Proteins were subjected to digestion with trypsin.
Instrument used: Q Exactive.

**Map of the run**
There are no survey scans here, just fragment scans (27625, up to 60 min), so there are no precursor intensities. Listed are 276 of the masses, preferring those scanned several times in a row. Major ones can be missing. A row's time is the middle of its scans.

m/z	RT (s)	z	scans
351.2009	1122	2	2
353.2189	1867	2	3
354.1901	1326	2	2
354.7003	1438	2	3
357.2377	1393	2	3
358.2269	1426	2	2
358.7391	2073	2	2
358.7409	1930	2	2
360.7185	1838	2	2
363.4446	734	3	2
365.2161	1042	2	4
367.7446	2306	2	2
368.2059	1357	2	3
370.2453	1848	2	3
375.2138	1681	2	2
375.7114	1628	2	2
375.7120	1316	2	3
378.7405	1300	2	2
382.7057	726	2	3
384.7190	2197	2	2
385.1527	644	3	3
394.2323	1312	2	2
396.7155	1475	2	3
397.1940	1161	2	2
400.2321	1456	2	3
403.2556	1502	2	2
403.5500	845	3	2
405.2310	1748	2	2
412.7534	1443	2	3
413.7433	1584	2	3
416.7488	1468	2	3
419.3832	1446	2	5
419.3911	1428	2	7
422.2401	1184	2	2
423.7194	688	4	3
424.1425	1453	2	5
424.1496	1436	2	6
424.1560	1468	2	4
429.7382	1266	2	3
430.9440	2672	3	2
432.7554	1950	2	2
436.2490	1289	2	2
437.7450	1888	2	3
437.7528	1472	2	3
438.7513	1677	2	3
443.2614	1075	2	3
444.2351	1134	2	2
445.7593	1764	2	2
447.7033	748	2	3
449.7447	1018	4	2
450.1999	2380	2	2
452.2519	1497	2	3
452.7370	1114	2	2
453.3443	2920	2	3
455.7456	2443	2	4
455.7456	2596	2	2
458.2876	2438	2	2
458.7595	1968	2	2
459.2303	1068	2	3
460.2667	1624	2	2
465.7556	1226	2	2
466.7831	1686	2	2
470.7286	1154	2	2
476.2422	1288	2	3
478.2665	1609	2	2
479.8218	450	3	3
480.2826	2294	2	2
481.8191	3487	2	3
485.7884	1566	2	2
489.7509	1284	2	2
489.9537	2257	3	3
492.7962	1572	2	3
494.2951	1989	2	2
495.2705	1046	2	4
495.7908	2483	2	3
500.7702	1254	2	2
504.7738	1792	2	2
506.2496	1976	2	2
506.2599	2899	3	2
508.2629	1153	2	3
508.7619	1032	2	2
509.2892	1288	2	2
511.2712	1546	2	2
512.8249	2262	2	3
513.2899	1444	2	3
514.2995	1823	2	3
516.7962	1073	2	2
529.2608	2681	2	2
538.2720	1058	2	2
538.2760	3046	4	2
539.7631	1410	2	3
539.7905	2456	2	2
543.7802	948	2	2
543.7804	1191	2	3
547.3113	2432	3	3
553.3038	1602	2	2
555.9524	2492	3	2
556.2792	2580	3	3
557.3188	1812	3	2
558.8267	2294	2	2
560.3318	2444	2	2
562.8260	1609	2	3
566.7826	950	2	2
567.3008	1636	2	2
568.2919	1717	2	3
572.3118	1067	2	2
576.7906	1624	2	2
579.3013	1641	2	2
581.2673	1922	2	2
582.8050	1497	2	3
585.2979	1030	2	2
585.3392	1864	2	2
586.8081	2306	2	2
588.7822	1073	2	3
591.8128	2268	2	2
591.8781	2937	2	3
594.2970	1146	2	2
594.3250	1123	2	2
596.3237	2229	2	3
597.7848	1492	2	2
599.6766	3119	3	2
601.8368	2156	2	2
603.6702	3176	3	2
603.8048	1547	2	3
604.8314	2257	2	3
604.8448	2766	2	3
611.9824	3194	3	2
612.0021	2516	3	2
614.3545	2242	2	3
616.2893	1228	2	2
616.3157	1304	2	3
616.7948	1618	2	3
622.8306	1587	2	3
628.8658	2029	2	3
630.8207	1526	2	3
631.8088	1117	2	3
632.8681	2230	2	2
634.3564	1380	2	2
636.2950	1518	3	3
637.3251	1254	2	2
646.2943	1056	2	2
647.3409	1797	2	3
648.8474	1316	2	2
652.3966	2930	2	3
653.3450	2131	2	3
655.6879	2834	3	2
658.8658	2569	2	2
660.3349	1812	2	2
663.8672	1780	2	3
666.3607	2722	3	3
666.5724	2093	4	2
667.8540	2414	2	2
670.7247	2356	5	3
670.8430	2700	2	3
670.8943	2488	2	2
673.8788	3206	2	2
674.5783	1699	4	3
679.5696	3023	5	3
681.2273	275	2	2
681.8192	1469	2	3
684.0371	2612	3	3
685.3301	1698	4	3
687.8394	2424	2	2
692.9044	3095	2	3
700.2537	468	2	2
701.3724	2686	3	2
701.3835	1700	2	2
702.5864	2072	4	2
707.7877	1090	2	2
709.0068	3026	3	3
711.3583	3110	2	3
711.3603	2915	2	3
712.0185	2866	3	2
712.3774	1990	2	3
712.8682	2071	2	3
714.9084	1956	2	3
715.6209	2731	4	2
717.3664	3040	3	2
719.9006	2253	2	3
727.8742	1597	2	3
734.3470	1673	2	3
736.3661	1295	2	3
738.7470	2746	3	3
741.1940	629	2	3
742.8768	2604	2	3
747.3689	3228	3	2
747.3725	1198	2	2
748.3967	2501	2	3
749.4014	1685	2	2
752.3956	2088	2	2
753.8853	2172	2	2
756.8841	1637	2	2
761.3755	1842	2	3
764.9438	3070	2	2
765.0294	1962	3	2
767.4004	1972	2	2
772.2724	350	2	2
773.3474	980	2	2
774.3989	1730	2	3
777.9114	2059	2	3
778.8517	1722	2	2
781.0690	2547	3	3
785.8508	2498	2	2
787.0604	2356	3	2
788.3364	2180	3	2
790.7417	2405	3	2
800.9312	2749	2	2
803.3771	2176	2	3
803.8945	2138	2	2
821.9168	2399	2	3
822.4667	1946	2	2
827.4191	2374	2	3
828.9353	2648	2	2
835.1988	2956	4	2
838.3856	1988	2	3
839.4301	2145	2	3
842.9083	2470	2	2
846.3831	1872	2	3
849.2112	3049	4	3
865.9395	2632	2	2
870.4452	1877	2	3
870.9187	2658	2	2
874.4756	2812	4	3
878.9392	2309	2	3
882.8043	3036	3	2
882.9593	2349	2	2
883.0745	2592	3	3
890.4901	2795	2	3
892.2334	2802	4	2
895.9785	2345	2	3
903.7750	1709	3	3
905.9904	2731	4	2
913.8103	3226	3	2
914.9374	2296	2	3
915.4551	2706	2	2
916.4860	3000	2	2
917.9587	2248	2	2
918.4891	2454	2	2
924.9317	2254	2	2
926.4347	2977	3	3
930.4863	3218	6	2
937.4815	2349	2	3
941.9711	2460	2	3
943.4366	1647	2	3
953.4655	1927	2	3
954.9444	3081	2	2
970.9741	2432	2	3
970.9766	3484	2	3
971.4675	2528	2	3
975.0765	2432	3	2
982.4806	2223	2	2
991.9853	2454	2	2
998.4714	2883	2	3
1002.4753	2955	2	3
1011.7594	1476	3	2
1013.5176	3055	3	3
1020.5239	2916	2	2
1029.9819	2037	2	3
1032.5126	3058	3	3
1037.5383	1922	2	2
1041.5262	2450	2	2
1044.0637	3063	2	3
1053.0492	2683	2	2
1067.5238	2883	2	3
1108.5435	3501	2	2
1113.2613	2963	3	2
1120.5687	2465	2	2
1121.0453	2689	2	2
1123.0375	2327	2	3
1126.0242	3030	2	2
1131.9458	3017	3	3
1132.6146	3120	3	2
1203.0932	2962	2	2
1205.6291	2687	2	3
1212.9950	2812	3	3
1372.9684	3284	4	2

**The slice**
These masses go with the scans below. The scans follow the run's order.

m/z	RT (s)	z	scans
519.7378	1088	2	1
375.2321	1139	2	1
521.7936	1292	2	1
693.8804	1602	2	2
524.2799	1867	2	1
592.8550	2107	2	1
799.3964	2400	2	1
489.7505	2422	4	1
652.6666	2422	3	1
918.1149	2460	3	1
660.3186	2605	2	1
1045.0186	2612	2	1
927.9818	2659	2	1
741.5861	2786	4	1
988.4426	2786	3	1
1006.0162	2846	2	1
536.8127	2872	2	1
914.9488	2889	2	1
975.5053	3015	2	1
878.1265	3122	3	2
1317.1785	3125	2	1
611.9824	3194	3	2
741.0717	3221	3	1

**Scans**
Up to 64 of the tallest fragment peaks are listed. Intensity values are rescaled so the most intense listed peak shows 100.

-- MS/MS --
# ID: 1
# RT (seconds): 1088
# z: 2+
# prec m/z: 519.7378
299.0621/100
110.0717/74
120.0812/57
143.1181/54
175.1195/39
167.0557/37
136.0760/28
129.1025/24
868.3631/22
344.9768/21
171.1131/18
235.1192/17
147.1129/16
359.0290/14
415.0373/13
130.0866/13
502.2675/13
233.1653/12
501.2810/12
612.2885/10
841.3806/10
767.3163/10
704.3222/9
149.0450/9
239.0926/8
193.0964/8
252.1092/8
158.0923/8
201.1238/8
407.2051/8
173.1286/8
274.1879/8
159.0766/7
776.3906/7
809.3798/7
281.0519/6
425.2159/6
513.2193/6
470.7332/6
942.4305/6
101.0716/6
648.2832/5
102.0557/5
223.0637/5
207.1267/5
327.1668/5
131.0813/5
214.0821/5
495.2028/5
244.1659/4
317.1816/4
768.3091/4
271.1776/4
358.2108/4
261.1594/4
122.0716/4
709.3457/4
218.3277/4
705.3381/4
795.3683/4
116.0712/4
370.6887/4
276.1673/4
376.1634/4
Fragment assignments: -
Likeliest peptide: none found

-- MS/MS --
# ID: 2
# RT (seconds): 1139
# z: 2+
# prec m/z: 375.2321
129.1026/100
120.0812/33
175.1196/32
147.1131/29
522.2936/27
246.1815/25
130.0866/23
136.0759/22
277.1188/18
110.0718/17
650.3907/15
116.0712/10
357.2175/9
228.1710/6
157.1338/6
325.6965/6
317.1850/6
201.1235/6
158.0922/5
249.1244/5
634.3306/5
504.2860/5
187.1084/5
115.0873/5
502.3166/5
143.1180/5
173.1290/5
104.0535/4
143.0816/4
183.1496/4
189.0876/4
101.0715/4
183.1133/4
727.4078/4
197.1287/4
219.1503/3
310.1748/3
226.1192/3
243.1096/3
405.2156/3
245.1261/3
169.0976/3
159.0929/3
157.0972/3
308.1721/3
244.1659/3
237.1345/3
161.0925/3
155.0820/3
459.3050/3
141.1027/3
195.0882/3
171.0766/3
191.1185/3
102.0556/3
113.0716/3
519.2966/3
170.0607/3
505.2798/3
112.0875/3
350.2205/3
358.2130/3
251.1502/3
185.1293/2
Fragment assignments:
* 147.1131 = y1
* 246.1815 = y2
* 650.3907 = y6
* 325.6965 = y6++
* 157.0972 = b2
* 357.2175 = b4
* 504.2860 = b5
* 130.0866 = y1-NH3
* 228.1710 = y2-H2O
* 317.1850 = y6-NH3++
* 226.1192 = b3-H2O
* 129.1026 = a2
* 173.1290 = internal SI-CO
* 183.1133 = internal SI-H2O
* 201.1235 = internal SI
* 405.2156 = internal GSIF
* 120.0812 = imm(F)
Likeliest peptide: VGSIFVK
Match confidence: weak, 55%
Runners-up: something else (weak, 45%)

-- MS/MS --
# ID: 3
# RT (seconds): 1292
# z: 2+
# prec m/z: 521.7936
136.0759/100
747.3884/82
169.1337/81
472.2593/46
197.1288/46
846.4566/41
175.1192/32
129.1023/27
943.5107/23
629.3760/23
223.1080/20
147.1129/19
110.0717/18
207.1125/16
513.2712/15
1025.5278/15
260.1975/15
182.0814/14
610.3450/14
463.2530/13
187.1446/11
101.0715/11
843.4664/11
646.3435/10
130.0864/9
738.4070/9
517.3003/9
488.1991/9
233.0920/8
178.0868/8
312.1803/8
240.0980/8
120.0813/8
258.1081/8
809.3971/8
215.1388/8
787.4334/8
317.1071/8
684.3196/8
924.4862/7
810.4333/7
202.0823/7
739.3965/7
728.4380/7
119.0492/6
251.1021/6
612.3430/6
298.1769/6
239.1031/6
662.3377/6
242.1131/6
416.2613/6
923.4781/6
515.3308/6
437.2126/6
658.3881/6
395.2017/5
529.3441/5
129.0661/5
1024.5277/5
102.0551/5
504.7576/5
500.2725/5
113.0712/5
Fragment assignments:
* 147.1129 = y1
* 260.1975 = y2
* 517.3003 = y4
* 646.3435 = y5
* 747.3884 = y6
* 846.4566 = y7
* 943.5107 = y8
* 472.2593 = y8++
* 197.1288 = b2
* 129.1023 = y1-H2O
* 130.0864 = y1-NH3
* 500.2725 = y4-NH3
* 463.2530 = y8-H2O++
* 169.1337 = a2
* 240.0980 = internal EQ-H2O
* 258.1081 = internal EQ
* 298.1769 = internal PVT
* 488.1991 = internal TEQE
* 684.3196 = internal PVTEQE
* 101.0715 = imm(Q)
* 102.0551 = imm(E)
Likeliest peptide: VPVTEQELK
Match confidence: very strong, 99%
Another precursor seems to contribute: YSATITNAQGQIHR (3+), giving y1 175.1192, b2 251.1021, y2 312.1803, y5 610.3450, y6 738.4070, y8 923.4781, y9 1024.5277

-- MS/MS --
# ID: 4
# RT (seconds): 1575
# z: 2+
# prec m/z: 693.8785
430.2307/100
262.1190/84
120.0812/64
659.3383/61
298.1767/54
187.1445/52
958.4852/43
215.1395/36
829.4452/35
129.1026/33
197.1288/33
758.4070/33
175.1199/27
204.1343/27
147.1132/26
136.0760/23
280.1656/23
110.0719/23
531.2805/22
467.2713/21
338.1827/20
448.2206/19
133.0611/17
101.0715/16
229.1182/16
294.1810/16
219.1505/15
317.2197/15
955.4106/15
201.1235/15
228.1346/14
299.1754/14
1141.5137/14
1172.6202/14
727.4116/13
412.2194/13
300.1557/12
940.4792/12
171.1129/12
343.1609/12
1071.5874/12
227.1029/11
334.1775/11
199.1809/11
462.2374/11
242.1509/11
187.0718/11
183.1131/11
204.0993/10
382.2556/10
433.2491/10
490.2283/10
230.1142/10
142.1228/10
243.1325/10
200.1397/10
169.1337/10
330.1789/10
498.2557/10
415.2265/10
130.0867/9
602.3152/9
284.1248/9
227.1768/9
Fragment assignments:
* 147.1132 = y1
* 204.1343 = y2
* 430.2307 = y4
* 531.2805 = y5
* 602.3152 = y6
* 659.3383 = y7
* 758.4070 = y8
* 829.4452 = y9
* 415.2265 = y9++
* 958.4852 = y10
* 1172.6202 = y12
* 215.1395 = b2
* 129.1026 = y1-H2O
* 130.0867 = y1-NH3
* 412.2194 = y4-H2O
* 940.4792 = y10-H2O
* 197.1288 = b2-H2O
* 298.1767 = b3-H2O
* 187.1445 = a2
* 171.1129 = internal AV
* 187.0718 = internal EG
* 227.1029 = internal PE
* 228.1346 = internal AVG
* 230.1142 = internal GAT
* 243.1325 = internal IE
* 284.1248 = internal PEG
* 300.1557 = internal EAV
Likeliest peptide: ITTIEAVGATPEGK
Match confidence: very strong, 99%

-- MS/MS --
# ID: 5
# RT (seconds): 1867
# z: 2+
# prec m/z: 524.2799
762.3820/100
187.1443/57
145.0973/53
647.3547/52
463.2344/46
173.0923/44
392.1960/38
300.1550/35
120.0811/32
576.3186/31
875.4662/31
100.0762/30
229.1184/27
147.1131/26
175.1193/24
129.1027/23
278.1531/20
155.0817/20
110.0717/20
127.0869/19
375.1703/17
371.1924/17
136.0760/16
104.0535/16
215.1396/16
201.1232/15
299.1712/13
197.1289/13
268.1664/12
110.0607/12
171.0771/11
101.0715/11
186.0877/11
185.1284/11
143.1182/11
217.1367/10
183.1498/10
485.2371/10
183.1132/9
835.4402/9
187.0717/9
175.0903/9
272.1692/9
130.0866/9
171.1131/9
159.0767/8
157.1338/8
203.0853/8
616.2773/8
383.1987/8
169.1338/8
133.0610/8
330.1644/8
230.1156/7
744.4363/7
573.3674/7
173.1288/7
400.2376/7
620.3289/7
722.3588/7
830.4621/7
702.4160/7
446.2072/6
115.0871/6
Fragment assignments:
* 147.1131 = y1
* 278.1531 = y2
* 392.1960 = y3
* 463.2344 = y4
* 576.3186 = y5
* 647.3547 = y6
* 762.3820 = y7
* 875.4662 = y8
* 173.0923 = b2
* 129.1027 = y1-H2O
* 130.0866 = y1-NH3
* 375.1703 = y3-NH3
* 446.2072 = y4-NH3
* 155.0817 = b2-H2O
* 268.1664 = b3-H2O
* 145.0973 = a2
* 157.1338 = internal AL-CO
* 159.0767 = internal DA-CO
* 185.1284 = internal AL
* 186.0877 = internal AN
* 187.0717 = internal DA
* 187.1443 = internal TI-CO
* 197.1289 = internal TI-H2O
* 201.1232 = internal ID-CO
* 215.1396 = internal TI
* 229.1184 = internal ID
* 299.1712 = internal LAN
* 300.1550 = internal IDA
* 330.1644 = internal TID
* 371.1924 = internal DALA
* 104.0535 = imm(M)
Likeliest peptide: ATIDALANMK
Match confidence: very strong, 99%

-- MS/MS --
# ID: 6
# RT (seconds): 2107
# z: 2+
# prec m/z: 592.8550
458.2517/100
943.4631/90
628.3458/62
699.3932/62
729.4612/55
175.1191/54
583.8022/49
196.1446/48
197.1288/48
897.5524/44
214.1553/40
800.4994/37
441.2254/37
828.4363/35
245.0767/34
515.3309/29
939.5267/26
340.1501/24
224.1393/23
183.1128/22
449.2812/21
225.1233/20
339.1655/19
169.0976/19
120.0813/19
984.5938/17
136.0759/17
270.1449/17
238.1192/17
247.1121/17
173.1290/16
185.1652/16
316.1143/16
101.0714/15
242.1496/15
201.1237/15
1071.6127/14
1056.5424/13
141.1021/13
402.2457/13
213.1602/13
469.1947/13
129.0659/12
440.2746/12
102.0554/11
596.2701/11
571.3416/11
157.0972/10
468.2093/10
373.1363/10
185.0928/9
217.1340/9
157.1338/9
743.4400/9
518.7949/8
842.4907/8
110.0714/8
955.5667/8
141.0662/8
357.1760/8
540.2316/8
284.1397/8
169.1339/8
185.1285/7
Fragment assignments: -
Likeliest peptide: no peptide assigned
Part of the spectrum fits: QLDEAGIPWR (2+), giving y1 175.1191, b2 242.1496, b3 357.1760, y3 458.2517, y6 699.3932, y7 828.4363, y8 943.4631, y9 1056.5424

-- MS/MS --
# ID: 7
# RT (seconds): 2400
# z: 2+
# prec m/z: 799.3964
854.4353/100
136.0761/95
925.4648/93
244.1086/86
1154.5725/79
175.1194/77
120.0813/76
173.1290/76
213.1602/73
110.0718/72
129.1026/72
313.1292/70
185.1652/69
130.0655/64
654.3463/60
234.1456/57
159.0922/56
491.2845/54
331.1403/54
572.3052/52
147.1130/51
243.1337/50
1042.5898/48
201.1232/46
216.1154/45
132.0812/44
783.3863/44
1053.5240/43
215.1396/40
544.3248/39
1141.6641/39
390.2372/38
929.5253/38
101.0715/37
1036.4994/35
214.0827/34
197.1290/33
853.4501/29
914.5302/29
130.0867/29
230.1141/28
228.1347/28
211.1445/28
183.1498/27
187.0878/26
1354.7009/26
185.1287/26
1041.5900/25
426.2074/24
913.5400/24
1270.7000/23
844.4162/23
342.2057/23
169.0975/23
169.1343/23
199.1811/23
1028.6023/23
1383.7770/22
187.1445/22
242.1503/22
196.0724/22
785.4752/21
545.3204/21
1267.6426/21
Fragment assignments:
* 147.1130 = y1
* 234.1456 = y2
* 390.2372 = y4
* 491.2845 = y5
* 654.3463 = y6
* 783.3863 = y7
* 854.4353 = y8
* 925.4648 = y9
* 1053.5240 = y10
* 1154.5725 = y11
* 1267.6426 = y12
* 1354.7009 = y13
* 244.1086 = b2
* 331.1403 = b3
* 129.1026 = y1-H2O
* 130.0867 = y1-NH3
* 1036.4994 = y10-NH3
* 313.1292 = b3-H2O
* 216.1154 = a2
* 173.1290 = internal SL-CO
* 187.1445 = internal LT-CO
* 197.1290 = internal LT-H2O
* 201.1232 = internal SL
* 215.1396 = internal LT
* 230.1141 = internal TQ
* 101.0715 = imm(Q)
* 136.0761 = imm(Y)
* 159.0922 = imm(W)
Likeliest peptide: GWSLTQAAEYTGVSK
Match confidence: very strong, 99%

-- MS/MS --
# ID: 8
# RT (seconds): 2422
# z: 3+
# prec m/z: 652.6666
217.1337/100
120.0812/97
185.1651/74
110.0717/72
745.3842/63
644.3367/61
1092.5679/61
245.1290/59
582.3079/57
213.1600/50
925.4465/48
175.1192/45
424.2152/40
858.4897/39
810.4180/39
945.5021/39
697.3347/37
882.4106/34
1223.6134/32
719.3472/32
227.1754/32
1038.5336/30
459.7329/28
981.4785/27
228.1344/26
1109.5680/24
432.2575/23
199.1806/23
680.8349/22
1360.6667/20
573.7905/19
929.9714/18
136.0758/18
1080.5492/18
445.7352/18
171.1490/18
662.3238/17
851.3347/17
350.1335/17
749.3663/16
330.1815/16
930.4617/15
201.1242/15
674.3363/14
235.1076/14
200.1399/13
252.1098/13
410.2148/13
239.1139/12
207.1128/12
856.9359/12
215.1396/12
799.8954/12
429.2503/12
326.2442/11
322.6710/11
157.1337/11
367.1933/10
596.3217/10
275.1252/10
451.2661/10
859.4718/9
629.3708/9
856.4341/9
Fragment assignments:
* 175.1192 = y1
* 451.2661 = y3
* 582.3079 = y4
* 697.3347 = y5
* 810.4180 = y6
* 925.4465 = y7
* 1038.5336 = y8
* 1109.5680 = y9
* 1223.6134 = y10
* 1360.6667 = y11
* 680.8349 = y11++
* 749.3663 = y12++
* 799.8954 = y13++
* 856.4341 = y14++
* 929.9714 = y15++
* 245.1290 = b2
* 596.3217 = b5
* 367.1933 = b6++
* 424.2152 = b7++
* 459.7329 = b8++
* 573.7905 = b10++
* 217.1337 = a2
* 215.1396 = internal IT
* 239.1139 = internal TH
* 252.1098 = internal HN
* 275.1252 = internal HH
* 110.0717 = imm(H)
* 120.0812 = imm(F)
* 136.0758 = imm(Y)
* 856.9359 = y14++ 13C
Likeliest peptide: PFITHHNALDIDMYLR
Match confidence: very strong, 99%

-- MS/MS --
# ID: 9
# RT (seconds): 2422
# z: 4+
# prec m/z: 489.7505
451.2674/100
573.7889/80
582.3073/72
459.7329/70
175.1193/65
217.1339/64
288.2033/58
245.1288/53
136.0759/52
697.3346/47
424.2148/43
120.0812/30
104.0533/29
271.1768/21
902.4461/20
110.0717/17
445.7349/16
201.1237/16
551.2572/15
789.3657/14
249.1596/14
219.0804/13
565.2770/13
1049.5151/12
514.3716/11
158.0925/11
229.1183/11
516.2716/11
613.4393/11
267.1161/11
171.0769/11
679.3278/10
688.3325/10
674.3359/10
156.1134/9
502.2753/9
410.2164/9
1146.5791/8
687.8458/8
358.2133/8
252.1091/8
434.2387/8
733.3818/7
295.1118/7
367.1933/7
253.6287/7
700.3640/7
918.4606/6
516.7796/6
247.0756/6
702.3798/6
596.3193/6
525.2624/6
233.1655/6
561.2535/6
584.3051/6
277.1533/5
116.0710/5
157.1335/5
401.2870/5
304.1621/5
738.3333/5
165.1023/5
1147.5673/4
The same neutral mass as scan 8, in a different charge state and at about the same time. The peaks in common include scan 8's b6++, b7++, b8++, b10++, y1, y3, y4 and y5.
Fragment assignments:
* 175.1193 = y1
* 288.2033 = y2
* 451.2674 = y3
* 582.3073 = y4
* 697.3346 = y5
* 245.1288 = b2
* 358.2133 = b3
* 596.3193 = b5
* 733.3818 = b6
* 367.1933 = b6++
* 424.2148 = b7++
* 918.4606 = b8
* 459.7329 = b8++
* 516.2716 = b9++
* 1146.5791 = b10
* 573.7889 = b10++
* 687.8458 = b12++
* 158.0925 = y1-NH3
* 271.1768 = y2-NH3
* 434.2387 = y3-NH3
* 565.2770 = y4-NH3
* 679.3278 = y5-H2O
* 217.1339 = a2
* 201.1237 = internal LD-CO
* 219.0804 = internal DM-CO
* 229.1183 = internal LD
* 247.0756 = internal DM
* 249.1596 = internal YL-CO
* 252.1091 = internal HN
* 267.1161 = internal MY-CO
* 277.1533 = internal YL
* 295.1118 = internal MY
* 104.0533 = imm(M)
* 110.0717 = imm(H)
* 120.0812 = imm(F)
* 136.0759 = imm(Y)
Likeliest peptide: PFITHHNALDIDMYLR
Match confidence: very strong, 99%

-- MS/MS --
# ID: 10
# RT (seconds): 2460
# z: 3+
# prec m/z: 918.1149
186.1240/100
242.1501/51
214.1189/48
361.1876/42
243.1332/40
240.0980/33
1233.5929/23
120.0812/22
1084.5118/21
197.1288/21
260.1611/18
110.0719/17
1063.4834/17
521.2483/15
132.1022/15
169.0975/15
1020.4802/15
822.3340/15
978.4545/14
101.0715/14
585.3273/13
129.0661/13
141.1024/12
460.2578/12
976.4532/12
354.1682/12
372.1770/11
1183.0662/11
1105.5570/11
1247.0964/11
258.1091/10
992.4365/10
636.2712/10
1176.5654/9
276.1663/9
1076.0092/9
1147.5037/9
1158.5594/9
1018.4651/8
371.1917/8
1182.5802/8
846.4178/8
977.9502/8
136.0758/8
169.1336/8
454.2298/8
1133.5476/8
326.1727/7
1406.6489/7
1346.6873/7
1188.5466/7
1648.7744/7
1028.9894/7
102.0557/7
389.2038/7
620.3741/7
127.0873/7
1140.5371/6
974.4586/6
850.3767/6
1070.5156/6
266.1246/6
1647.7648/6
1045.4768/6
Fragment assignments:
* 132.1022 = y1
* 260.1611 = y2
* 389.2038 = y3
* 585.3273 = y5
* 1105.5570 = y10
* 1406.6489 = y13
* 214.1189 = b2
* 361.1876 = b3
* 460.2578 = b4
* 976.4532 = b8
* 1063.4834 = b9
* 1176.5654 = b10
* 1233.5929 = b11
* 1346.6873 = b12
* 1647.7648 = b15
* 1020.4802 = b19++
* 1084.5118 = b20++
* 1182.5802 = b22++
* 1247.0964 = b23++
* 242.1501 = y2-H2O
* 243.1332 = y2-NH3
* 371.1917 = y3-H2O
* 372.1770 = y3-NH3
* 1045.4768 = b9-H2O
* 1158.5594 = b10-H2O
* 1076.0092 = b20-NH3++
* 186.1240 = a2
* 169.1336 = internal PV-CO
* 197.1288 = internal PV
* 240.0980 = internal EQ-H2O
* 258.1091 = internal EQ
* 266.1246 = internal HQ
* 326.1727 = internal PVE
* 454.2298 = internal QPVE
* 101.0715 = imm(Q)
* 102.0557 = imm(E)
* 110.0719 = imm(H)
* 120.0812 = imm(F)
* 136.0758 = imm(Y)
* 1648.7744 = b15 13C
Likeliest peptide: NVFVYTHDSIGLGEDGPTHQPVEQL
Match confidence: very strong, 99%

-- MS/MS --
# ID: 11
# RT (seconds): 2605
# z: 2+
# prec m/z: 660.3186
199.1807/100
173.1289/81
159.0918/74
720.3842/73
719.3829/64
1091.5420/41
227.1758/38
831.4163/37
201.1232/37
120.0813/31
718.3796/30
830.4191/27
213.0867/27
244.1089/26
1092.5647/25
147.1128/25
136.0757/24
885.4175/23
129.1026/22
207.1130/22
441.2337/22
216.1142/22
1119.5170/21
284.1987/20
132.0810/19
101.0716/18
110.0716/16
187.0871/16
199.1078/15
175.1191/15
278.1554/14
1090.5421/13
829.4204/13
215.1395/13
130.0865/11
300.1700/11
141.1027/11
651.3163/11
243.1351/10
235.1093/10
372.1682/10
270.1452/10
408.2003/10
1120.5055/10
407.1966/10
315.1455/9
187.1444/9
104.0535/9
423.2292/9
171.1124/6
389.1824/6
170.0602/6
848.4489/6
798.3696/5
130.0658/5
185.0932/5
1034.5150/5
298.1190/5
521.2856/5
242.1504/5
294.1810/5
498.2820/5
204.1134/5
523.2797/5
Fragment assignments:
* 147.1128 = y1
* 423.2292 = y3
* 651.3163 = y5
* 798.3696 = y6
* 885.4175 = y7
* 1119.5170 = y9
* 201.1232 = b2
* 129.1026 = y1-H2O
* 130.0865 = y1-NH3
* 270.1452 = b3-H2O
* 173.1289 = a2
* 120.0813 = imm(F)
Likeliest peptide: SLSFSFNNFEK
Match confidence: strong, 90%

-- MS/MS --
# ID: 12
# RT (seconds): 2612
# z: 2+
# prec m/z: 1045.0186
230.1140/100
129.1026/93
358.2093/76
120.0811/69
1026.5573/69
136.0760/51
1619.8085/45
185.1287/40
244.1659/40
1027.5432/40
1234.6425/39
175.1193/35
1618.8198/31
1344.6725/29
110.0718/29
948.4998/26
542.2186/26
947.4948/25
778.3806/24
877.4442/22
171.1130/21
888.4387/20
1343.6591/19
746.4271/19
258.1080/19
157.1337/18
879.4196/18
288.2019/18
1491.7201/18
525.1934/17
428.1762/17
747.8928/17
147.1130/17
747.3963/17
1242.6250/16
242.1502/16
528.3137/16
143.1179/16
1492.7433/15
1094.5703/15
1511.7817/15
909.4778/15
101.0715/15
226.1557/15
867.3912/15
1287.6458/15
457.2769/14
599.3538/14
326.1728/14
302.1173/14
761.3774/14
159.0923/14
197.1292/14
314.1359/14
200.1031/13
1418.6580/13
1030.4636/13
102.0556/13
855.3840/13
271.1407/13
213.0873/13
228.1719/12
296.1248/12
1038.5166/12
Fragment assignments:
* 230.1140 = y2
* 358.2093 = y3
* 457.2769 = y4
* 528.3137 = y5
* 599.3538 = y6
* 746.4271 = y7
* 909.4778 = y8
* 1038.5166 = y9
* 1234.6425 = y11
* 888.4387 = y16++
* 185.1287 = b2
* 855.3840 = b8
* 213.0873 = y2-NH3
* 879.4196 = y16-H2O++
* 157.1337 = a2
* 242.1502 = internal AAV
* 296.1248 = internal EPS-H2O
* 314.1359 = internal EPS
* 326.1728 = internal PVE
* 428.1762 = internal PSEN
* 542.2186 = internal PSENN
* 102.0556 = imm(E)
* 120.0811 = imm(F)
* 136.0760 = imm(Y)
Likeliest peptide: LAEPSENNPVEYFAAVKPN
Match confidence: very strong, 99%

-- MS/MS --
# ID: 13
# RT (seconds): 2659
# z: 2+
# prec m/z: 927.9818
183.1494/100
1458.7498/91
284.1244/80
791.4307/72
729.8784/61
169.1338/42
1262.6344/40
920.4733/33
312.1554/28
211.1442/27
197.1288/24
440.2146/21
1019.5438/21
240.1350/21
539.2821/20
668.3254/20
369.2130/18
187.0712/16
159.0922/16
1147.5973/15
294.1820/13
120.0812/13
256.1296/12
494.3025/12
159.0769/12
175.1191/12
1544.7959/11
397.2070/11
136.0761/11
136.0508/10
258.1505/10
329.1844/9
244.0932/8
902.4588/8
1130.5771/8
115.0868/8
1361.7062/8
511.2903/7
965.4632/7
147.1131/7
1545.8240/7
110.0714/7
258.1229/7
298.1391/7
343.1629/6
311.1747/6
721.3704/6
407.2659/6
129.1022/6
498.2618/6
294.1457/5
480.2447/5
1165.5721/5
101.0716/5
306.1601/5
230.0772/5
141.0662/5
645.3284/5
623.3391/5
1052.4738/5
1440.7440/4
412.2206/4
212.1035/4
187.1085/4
Fragment assignments:
* 147.1131 = y1
* 294.1820 = y2
* 407.2659 = y3
* 494.3025 = y4
* 623.3391 = y5
* 791.4307 = y7
* 920.4733 = y8
* 1019.5438 = y9
* 1147.5973 = y10
* 1262.6344 = y11
* 1361.7062 = y12
* 1458.7498 = y13
* 729.8784 = y13++
* 187.0712 = b2
* 284.1244 = b3
* 397.2070 = b4
* 129.1022 = y1-H2O
* 902.4588 = y8-H2O
* 1130.5771 = y10-NH3
* 1440.7440 = y13-H2O
* 721.3704 = y13-NH3++
* 159.0769 = a2
* 256.1296 = a3
* 369.2130 = a4
* 169.1338 = internal PV-CO
* 183.1494 = internal PI-CO
* 197.1288 = internal PV
* 211.1442 = internal PI
* 244.0932 = internal DQ
* 298.1391 = internal EPA
* 312.1554 = internal PVD
* 343.1629 = internal VDQ
* 440.2146 = internal PVDQ
* 539.2821 = internal PVDQV
* 645.3284 = internal PAESLF
* 668.3254 = internal PVDQVE
* 101.0716 = imm(Q)
* 120.0812 = imm(F)
Likeliest peptide: GEPIPVDQVEPAESLFK
Match confidence: very strong, 99%

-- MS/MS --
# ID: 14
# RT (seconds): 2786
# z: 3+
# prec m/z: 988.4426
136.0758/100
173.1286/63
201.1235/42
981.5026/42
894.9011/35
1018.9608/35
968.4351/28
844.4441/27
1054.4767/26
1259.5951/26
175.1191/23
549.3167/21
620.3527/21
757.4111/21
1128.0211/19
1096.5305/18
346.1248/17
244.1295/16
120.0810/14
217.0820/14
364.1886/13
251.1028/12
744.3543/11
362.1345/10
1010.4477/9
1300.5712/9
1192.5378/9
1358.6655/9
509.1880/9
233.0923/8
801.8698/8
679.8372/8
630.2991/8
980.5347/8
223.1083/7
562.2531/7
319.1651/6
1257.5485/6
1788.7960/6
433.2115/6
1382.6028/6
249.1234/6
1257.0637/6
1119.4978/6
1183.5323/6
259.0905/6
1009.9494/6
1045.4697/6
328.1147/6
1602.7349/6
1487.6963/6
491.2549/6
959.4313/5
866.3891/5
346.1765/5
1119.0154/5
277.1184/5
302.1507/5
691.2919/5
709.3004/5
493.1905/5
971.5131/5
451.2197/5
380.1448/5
Fragment assignments:
* 175.1191 = y1
* 549.3167 = y5
* 620.3527 = y6
* 757.4111 = y7
* 844.4441 = y8
* 981.5026 = y9
* 491.2549 = y9++
* 1096.5305 = y10
* 1259.5951 = y11
* 630.2991 = y11++
* 1358.6655 = y12
* 679.8372 = y12++
* 1487.6963 = y13
* 744.3543 = y13++
* 1602.7349 = y14
* 801.8698 = y14++
* 866.3891 = y15++
* 1788.7960 = y16
* 894.9011 = y16++
* 968.4351 = y17++
* 1018.9608 = y18++
* 1054.4767 = y19++
* 1128.0211 = y20++
* 1192.5378 = y21++
* 1257.0637 = y22++
* 1300.5712 = y23++
* 201.1235 = b2
* 364.1886 = b3
* 451.2197 = b4
* 709.3004 = b6
* 959.4313 = y17-H2O++
* 1009.9494 = y18-H2O++
* 1045.4697 = y19-H2O++
* 1119.0154 = y20-H2O++
* 1119.4978 = y20-NH3++
* 1183.5323 = y21-H2O++
* 346.1765 = b3-H2O
* 433.2115 = b4-H2O
* 562.2531 = b5-H2O
* 691.2919 = b6-H2O
* 1010.4477 = b9-H2O
* 173.1286 = a2
* 217.0820 = internal SE
* 223.1083 = internal YS-CO
* 233.0923 = internal YS-H2O
* 249.1234 = internal TF
* 251.1028 = internal YS
* 259.0905 = internal EE
* 277.1184 = internal EF
* 328.1147 = internal SEE-H2O
* 346.1248 = internal SEE
* 362.1345 = internal YSE-H2O
* 380.1448 = internal YSE
* 493.1905 = internal SEEF
* 509.1880 = internal YSEE
* 120.0810 = imm(F)
* 136.0758 = imm(Y)
Likeliest peptide: SLYSEEFATFGEDEVYDHSHAGGFIR
Match confidence: very strong, 99%

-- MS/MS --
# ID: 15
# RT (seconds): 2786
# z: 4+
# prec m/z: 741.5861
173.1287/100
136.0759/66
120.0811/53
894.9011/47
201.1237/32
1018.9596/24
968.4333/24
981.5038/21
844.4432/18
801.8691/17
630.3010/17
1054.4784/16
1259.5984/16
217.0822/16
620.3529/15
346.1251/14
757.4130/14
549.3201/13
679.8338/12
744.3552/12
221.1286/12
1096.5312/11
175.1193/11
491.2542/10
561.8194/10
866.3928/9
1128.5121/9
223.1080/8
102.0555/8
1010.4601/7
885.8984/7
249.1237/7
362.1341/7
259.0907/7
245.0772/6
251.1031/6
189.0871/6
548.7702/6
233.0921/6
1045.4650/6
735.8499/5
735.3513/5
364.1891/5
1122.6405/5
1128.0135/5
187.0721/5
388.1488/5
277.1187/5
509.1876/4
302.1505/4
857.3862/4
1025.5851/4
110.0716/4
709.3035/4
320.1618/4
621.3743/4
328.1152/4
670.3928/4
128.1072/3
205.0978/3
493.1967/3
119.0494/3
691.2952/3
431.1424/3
The same neutral mass as scan 14, in a different charge state and at about the same time. Shared peaks include scan 14's y13++, y14++, y15++, y16++, y17++, y18++, y19++ and y20++.
Fragment assignments:
* 175.1193 = y1
* 549.3201 = y5
* 620.3529 = y6
* 757.4130 = y7
* 844.4432 = y8
* 981.5038 = y9
* 491.2542 = y9++
* 1096.5312 = y10
* 548.7702 = y10++
* 1259.5984 = y11
* 630.3010 = y11++
* 679.8338 = y12++
* 744.3552 = y13++
* 801.8691 = y14++
* 866.3928 = y15++
* 894.9011 = y16++
* 968.4333 = y17++
* 1018.9596 = y18++
* 1054.4784 = y19++
* 1128.0135 = y20++
* 201.1237 = b2
* 364.1891 = b3
* 709.3035 = b6
* 735.3513 = y13-H2O++
* 735.8499 = y13-NH3++
* 857.3862 = y15-H2O++
* 885.8984 = y16-H2O++
* 1045.4650 = y19-H2O++
* 691.2952 = b6-H2O
* 173.1287 = a2
* 187.0721 = internal GE
* 189.0871 = internal SE-CO
* 205.0978 = internal FG
* 217.0822 = internal SE
* 221.1286 = internal TF-CO
* 223.1080 = internal YS-CO
* 233.0921 = internal YS-H2O
* 245.0772 = internal ED
* 249.1237 = internal TF
* 251.1031 = internal YS
* 259.0907 = internal EE
* 277.1187 = internal EF
* 302.1505 = internal FAT-H2O
* 320.1618 = internal FAT
* 328.1152 = internal SEE-H2O
* 346.1251 = internal SEE
* 431.1424 = internal GEDE
* 493.1967 = internal SEEF
* 509.1876 = internal YSEE
* 102.0555 = imm(E)
* 110.0716 = imm(H)
* 120.0811 = imm(F)
* 136.0759 = imm(Y)
* 1128.5121 = y20++ 13C
Likeliest peptide: SLYSEEFATFGEDEVYDHSHAGGFIR
Match confidence: very strong, 99%

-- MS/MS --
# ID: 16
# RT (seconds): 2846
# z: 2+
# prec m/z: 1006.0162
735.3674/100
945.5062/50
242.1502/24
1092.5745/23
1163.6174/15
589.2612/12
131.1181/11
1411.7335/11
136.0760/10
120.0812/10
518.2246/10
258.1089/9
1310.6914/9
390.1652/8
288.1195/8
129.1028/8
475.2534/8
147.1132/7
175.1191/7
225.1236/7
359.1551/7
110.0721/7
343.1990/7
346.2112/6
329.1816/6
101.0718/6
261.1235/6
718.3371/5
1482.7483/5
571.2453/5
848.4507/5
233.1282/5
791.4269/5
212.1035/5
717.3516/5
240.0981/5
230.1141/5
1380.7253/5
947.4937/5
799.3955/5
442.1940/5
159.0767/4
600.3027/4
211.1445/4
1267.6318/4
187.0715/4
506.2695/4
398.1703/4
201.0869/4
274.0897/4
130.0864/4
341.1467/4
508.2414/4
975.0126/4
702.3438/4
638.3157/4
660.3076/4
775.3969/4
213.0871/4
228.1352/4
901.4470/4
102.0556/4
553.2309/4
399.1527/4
Fragment assignments:
* 147.1132 = y1
* 346.2112 = y3
* 475.2534 = y4
* 638.3157 = y5
* 735.3674 = y6
* 848.4507 = y7
* 945.5062 = y8
* 1092.5745 = y9
* 1163.6174 = y10
* 1310.6914 = y11
* 1411.7335 = y12
* 1482.7483 = y13
* 242.1502 = b2
* 343.1990 = b3
* 600.3027 = b6
* 129.1028 = y1-H2O
* 130.0864 = y1-NH3
* 329.1816 = y3-NH3
* 717.3516 = y6-H2O
* 718.3371 = y6-NH3
* 225.1236 = b2-NH3
* 901.4470 = b9-H2O
* 159.0767 = internal TG
* 187.0715 = internal GE
* 201.0869 = internal EA
* 211.1445 = internal PI
* 212.1035 = internal QT-H2O
* 230.1141 = internal QT
* 233.1282 = internal PY-CO
* 240.0981 = internal EQ-H2O
* 258.1089 = internal EQ
* 261.1235 = internal PY
* 288.1195 = internal TGE
* 359.1551 = internal TGEA
* 390.1652 = internal PYE
* 518.2246 = internal PYEQ
* 589.2612 = internal PYEQA
* 101.0718 = imm(Q)
* 102.0556 = imm(E)
* 120.0812 = imm(F)
* 136.0760 = imm(Y)
Likeliest peptide: LQTGEATFAFPIPYEQAK
Match confidence: very strong, 99%

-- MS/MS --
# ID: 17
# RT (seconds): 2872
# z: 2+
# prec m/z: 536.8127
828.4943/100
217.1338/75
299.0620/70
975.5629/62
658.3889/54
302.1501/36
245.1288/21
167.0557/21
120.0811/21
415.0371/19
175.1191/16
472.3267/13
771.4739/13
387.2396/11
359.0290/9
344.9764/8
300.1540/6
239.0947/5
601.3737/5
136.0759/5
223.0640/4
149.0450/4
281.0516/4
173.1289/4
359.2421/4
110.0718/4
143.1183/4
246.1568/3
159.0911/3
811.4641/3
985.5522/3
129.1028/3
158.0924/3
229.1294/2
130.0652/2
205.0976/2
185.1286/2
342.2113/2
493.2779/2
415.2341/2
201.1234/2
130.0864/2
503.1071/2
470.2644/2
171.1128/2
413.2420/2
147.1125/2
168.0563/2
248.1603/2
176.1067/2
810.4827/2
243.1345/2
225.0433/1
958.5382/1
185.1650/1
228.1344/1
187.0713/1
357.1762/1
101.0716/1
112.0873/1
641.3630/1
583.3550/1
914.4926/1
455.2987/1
Fragment assignments:
* 175.1191 = y1
* 246.1568 = y2
* 359.2421 = y3
* 472.3267 = y4
* 601.3737 = y5
* 658.3889 = y6
* 771.4739 = y7
* 828.4943 = y8
* 975.5629 = y9
* 245.1288 = b2
* 302.1501 = b3
* 415.2341 = b4
* 158.0924 = y1-NH3
* 229.1294 = y2-NH3
* 342.2113 = y3-NH3
* 455.2987 = y4-NH3
* 583.3550 = y5-H2O
* 641.3630 = y6-NH3
* 810.4827 = y8-H2O
* 811.4641 = y8-NH3
* 958.5382 = y9-NH3
* 217.1338 = a2
* 387.2396 = a4
* 143.1183 = internal GI-CO
* 171.1128 = internal GI
* 185.1286 = internal LA
* 187.0713 = internal GE
* 205.0976 = internal FG
* 228.1344 = internal GIG
* 243.1345 = internal EL
* 300.1540 = internal IGE
* 357.1762 = internal GIGE
* 413.2420 = internal IGEL
* 112.0873 = imm(R-NH3)
* 120.0811 = imm(F)
Likeliest peptide: PFGIGELLAR
Match confidence: very strong, 99%

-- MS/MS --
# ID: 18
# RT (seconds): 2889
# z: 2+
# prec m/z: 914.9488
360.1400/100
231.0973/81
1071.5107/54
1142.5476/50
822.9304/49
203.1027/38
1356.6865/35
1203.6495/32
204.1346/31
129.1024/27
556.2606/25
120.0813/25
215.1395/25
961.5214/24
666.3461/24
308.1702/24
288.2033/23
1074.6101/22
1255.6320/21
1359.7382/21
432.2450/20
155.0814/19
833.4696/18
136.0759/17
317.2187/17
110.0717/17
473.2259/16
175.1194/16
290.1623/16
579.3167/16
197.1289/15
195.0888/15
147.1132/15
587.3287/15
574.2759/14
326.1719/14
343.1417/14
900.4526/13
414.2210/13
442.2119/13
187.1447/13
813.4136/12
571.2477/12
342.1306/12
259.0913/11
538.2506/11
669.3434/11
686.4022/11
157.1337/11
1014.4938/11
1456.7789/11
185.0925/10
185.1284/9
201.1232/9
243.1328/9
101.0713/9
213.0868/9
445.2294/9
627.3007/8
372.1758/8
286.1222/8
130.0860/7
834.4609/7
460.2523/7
Fragment assignments:
* 147.1132 = y1
* 204.1346 = y2
* 317.2187 = y3
* 432.2450 = y4
* 579.3167 = y5
* 666.3461 = y6
* 813.4136 = y7
* 900.4526 = y8
* 1014.4938 = y9
* 1071.5107 = y10
* 1142.5476 = y11
* 1255.6320 = y12
* 1356.6865 = y13
* 231.0973 = b2
* 360.1400 = b3
* 473.2259 = b4
* 574.2759 = b5
* 129.1024 = y1-H2O
* 130.0860 = y1-NH3
* 442.2119 = y8-NH3++
* 213.0868 = b2-H2O
* 342.1306 = b3-H2O
* 556.2606 = b5-H2O
* 669.3434 = b6-H2O
* 203.1027 = a2
* 445.2294 = a4
* 157.1337 = internal LA-CO
* 185.1284 = internal LA
* 187.1447 = internal IT-CO
* 197.1289 = internal IT-H2O
* 215.1395 = internal IT
* 243.1328 = internal EI
* 259.0913 = internal Q[+0.9840]E
* 372.1758 = internal Q[+0.9840]EI
* 120.0813 = imm(F)
Likeliest peptide: TQ[+0.9840]EITLAGNSFSFDIGK
Match confidence: very strong, 98%

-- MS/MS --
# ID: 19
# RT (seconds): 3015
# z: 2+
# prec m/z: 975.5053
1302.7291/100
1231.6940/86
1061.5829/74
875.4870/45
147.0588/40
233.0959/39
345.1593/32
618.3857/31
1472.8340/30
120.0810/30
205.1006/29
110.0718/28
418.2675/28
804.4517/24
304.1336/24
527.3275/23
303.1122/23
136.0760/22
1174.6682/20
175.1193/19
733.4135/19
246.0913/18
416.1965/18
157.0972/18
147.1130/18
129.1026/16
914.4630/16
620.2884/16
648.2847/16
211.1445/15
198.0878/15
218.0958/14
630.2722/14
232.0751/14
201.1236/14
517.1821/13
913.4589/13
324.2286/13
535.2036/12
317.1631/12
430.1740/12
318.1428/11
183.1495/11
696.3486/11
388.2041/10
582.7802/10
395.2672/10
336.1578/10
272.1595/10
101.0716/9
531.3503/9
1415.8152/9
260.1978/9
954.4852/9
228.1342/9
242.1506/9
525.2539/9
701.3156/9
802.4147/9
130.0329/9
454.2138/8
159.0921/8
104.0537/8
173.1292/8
Fragment assignments:
* 147.1130 = y1
* 260.1978 = y2
* 418.2675 = y4
* 531.3503 = y5
* 618.3857 = y6
* 733.4135 = y7
* 804.4517 = y8
* 875.4870 = y9
* 1061.5829 = y11
* 1174.6682 = y12
* 1231.6940 = y13
* 1302.7291 = y14
* 1415.8152 = y15
* 1472.8340 = y16
* 233.0959 = b2
* 304.1336 = b3
* 535.2036 = b5
* 648.2847 = b6
* 129.1026 = y1-H2O
* 630.2722 = b6-H2O
* 701.3156 = b7-H2O
* 205.1006 = a2
* 620.2884 = a6
* 173.1292 = internal LS-CO
* 201.1236 = internal LS
* 218.0958 = internal AC[+71.0371]-CO
* 232.0751 = internal C[+71.0371]G
* 242.1506 = internal GIA
* 246.0913 = internal AC[+71.0371]
* 272.1595 = internal LSA
* 303.1122 = internal AC[+71.0371]G
* 345.1593 = internal C[+71.0371]GI
* 416.1965 = internal AC[+71.0371]GI
* 104.0537 = imm(M)
Likeliest peptide: TMAC[+71.0371]GIAGLSVAADSLSAIK
Match confidence: very strong, 99%

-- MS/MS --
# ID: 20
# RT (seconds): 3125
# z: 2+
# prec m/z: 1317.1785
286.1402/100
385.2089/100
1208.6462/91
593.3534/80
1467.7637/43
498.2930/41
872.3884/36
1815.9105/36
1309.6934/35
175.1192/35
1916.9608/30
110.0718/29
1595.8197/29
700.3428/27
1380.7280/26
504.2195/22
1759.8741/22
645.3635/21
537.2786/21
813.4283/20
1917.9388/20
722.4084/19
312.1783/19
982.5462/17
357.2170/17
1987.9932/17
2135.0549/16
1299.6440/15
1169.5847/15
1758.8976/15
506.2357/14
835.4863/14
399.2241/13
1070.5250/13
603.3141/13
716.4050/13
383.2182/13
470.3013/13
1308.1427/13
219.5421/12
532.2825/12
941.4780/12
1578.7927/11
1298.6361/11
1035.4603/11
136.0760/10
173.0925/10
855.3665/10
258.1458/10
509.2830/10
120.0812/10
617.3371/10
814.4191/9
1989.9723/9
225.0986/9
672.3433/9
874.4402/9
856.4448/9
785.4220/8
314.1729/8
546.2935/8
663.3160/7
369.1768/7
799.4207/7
Fragment assignments:
* 175.1192 = y1
* 312.1783 = y2
* 383.2182 = y3
* 593.3534 = y5
* 835.4863 = y7
* 982.5462 = y8
* 1208.6462 = y10
* 1309.6934 = y11
* 1380.7280 = y12
* 1467.7637 = y13
* 1595.8197 = y14
* 1758.8976 = y15
* 1815.9105 = y16
* 1916.9608 = y17
* 1987.9932 = y18
* 2135.0549 = y19
* 286.1402 = b3
* 385.2089 = b4
* 498.2930 = b5
* 645.3635 = b6
* 716.4050 = b7
* 1578.7927 = y14-NH3
* 258.1458 = a3
* 357.2170 = a4
* 470.3013 = a5
* 173.0925 = internal AT
* 314.1729 = internal DVV
* 110.0718 = imm(H)
* 120.0812 = imm(F)
* 136.0760 = imm(Y)
Likeliest peptide: ADVVIFATGYQSATPEFLEPLAHR at M+1
Match confidence: very strong, 99%

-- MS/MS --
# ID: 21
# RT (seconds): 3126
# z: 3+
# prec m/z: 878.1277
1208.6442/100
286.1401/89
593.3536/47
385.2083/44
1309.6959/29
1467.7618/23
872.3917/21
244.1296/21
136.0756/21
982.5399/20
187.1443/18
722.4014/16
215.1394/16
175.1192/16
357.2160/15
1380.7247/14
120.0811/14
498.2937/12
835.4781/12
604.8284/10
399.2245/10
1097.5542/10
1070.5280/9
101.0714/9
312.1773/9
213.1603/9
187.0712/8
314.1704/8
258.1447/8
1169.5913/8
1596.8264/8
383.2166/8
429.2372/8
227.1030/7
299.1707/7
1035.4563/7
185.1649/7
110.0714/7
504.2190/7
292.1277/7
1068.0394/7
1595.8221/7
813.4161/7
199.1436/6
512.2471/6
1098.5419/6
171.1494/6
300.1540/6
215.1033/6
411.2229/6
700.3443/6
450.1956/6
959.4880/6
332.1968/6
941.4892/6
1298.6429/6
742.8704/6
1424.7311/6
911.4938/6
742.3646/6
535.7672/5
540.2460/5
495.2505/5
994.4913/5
Fragment assignments:
* 175.1192 = y1
* 312.1773 = y2
* 383.2166 = y3
* 593.3536 = y5
* 722.4014 = y6
* 835.4781 = y7
* 982.5399 = y8
* 1208.6442 = y10
* 604.8284 = y10++
* 1309.6959 = y11
* 1380.7247 = y12
* 1467.7618 = y13
* 1595.8221 = y14
* 994.4913 = y18++
* 1068.0394 = y19++
* 187.0712 = b2
* 286.1401 = b3
* 385.2083 = b4
* 498.2937 = b5
* 258.1447 = a3
* 357.2160 = a4
* 171.1494 = internal VV-CO
* 185.1649 = internal VI-CO
* 199.1436 = internal VV
* 213.1603 = internal VI
* 215.1033 = internal DV
* 227.1030 = internal PE
* 292.1277 = internal YQ
* 314.1704 = internal DVV
* 332.1968 = internal IFA
* 411.2229 = internal EPLA
* 450.1956 = internal TGYQ
* 101.0714 = imm(Q)
* 110.0714 = imm(H)
* 120.0811 = imm(F)
* 136.0756 = imm(Y)
* 1596.8264 = y14 13C
Likeliest peptide: ADVVIFATGYQSATPEFLEPLAHR
Match confidence: strong, 90%

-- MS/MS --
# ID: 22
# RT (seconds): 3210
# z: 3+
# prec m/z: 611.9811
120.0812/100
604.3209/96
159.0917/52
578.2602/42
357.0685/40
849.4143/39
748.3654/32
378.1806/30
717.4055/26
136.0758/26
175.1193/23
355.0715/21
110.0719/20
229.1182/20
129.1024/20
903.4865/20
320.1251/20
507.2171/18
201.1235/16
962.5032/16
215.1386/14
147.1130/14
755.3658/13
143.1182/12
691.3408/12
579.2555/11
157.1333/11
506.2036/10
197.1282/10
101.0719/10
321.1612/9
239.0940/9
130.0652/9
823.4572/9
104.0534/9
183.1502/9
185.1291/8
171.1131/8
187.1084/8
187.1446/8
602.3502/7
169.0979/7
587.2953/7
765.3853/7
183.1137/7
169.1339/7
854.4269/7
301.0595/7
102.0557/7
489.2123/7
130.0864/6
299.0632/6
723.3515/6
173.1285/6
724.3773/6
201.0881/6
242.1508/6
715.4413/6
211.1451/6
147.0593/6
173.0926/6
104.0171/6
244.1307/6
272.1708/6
Fragment assignments:
* 147.1130 = y1
* 321.1612 = y2
* 378.1806 = y3
* 578.2602 = y5
* 691.3408 = y6
* 748.3654 = y7
* 849.4143 = y8
* 962.5032 = y9
* 229.1182 = b2
* 129.1024 = y1-H2O
* 130.0864 = y1-NH3
* 489.2123 = y4-H2O
* 854.4269 = b9-H2O
* 201.1235 = a2
* 242.1508 = internal GIA
* 244.1307 = internal TAA
* 102.0557 = imm(E)
Likeliest peptide: LDVDTAASVITGIAEGC[+71.0371]K
Match confidence: very strong, 99%

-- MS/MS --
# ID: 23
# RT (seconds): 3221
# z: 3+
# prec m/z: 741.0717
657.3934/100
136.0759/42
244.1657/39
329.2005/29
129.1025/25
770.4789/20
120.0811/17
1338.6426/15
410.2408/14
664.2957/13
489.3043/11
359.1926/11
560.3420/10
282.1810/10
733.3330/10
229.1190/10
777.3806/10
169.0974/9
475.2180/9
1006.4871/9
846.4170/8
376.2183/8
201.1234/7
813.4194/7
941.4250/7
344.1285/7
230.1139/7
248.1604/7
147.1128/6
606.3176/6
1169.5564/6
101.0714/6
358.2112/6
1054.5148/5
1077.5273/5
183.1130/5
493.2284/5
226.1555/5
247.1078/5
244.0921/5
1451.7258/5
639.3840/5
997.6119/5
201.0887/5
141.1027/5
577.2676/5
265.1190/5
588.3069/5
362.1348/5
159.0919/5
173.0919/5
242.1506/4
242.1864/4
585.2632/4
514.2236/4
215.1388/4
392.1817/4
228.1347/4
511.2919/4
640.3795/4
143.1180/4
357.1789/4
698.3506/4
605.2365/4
Fragment assignments:
* 147.1128 = y1
* 248.1604 = y2
* 376.2183 = y3
* 489.3043 = y4
* 560.3420 = y5
* 657.3934 = y6
* 329.2005 = y6++
* 770.4789 = y7
* 997.6119 = y10
* 229.1190 = b2
* 392.1817 = b3
* 493.2284 = b4
* 606.3176 = b5
* 1077.5273 = b9
* 1338.6426 = b12
* 1451.7258 = b13
* 129.1025 = y1-H2O
* 358.2112 = y3-H2O
* 359.1926 = y3-NH3
* 639.3840 = y6-H2O
* 475.2180 = b4-H2O
* 588.3069 = b5-H2O
* 201.1234 = a2
* 141.1027 = internal PA-CO
* 169.0974 = internal PA
* 215.1388 = internal TL
* 226.1555 = internal KP
* 228.1347 = internal GGI
* 230.1139 = internal QT
* 242.1506 = internal LQ
* 242.1864 = internal LK
* 247.1078 = internal YT-H2O
* 265.1190 = internal YT
* 282.1810 = internal IPA
* 344.1285 = internal PMD
* 410.2408 = internal PALQ
* 511.2919 = internal PALQT
* 605.2365 = internal PMDFGG
* 101.0714 = imm(Q)
* 120.0811 = imm(F)
* 136.0759 = imm(Y)
Likeliest peptide: LDYTLKPMDFGGIIPALQTK
Match confidence: very strong, 99%

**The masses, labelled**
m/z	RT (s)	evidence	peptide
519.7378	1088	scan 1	no label
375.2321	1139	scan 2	VGSIFVK (uncertain)
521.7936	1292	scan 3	VPVTEQELK
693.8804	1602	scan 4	ITTIEAVGATPEGK
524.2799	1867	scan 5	ATIDALANMK
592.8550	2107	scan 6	no label
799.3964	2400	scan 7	GWSLTQAAEYTGVSK
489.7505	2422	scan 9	PFITHHNALDIDMYLR
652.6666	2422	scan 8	PFITHHNALDIDMYLR
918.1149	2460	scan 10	NVFVYTHDSIGLGEDGPTHQPVEQL
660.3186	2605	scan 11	SLSFSFNNFEK
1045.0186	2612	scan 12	LAEPSENNPVEYFAAVKPN
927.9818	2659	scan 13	GEPIPVDQVEPAESLFK
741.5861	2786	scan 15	SLYSEEFATFGEDEVYDHSHAGGFIR
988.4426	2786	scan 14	SLYSEEFATFGEDEVYDHSHAGGFIR
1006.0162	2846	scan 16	LQTGEATFAFPIPYEQAK
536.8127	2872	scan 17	PFGIGELLAR
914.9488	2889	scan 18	TQ[+0.9840]EITLAGNSFSFDIGK
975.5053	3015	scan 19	TMAC[+71.0371]GIAGLSVAADSLSAIK
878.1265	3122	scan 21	ADVVIFATGYQSATPEFLEPLAHR
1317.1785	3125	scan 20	ADVVIFATGYQSATPEFLEPLAHR at M+1
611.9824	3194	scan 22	LDVDTAASVITGIAEGC[+71.0371]K
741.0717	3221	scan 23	LDYTLKPMDFGGIIPALQTK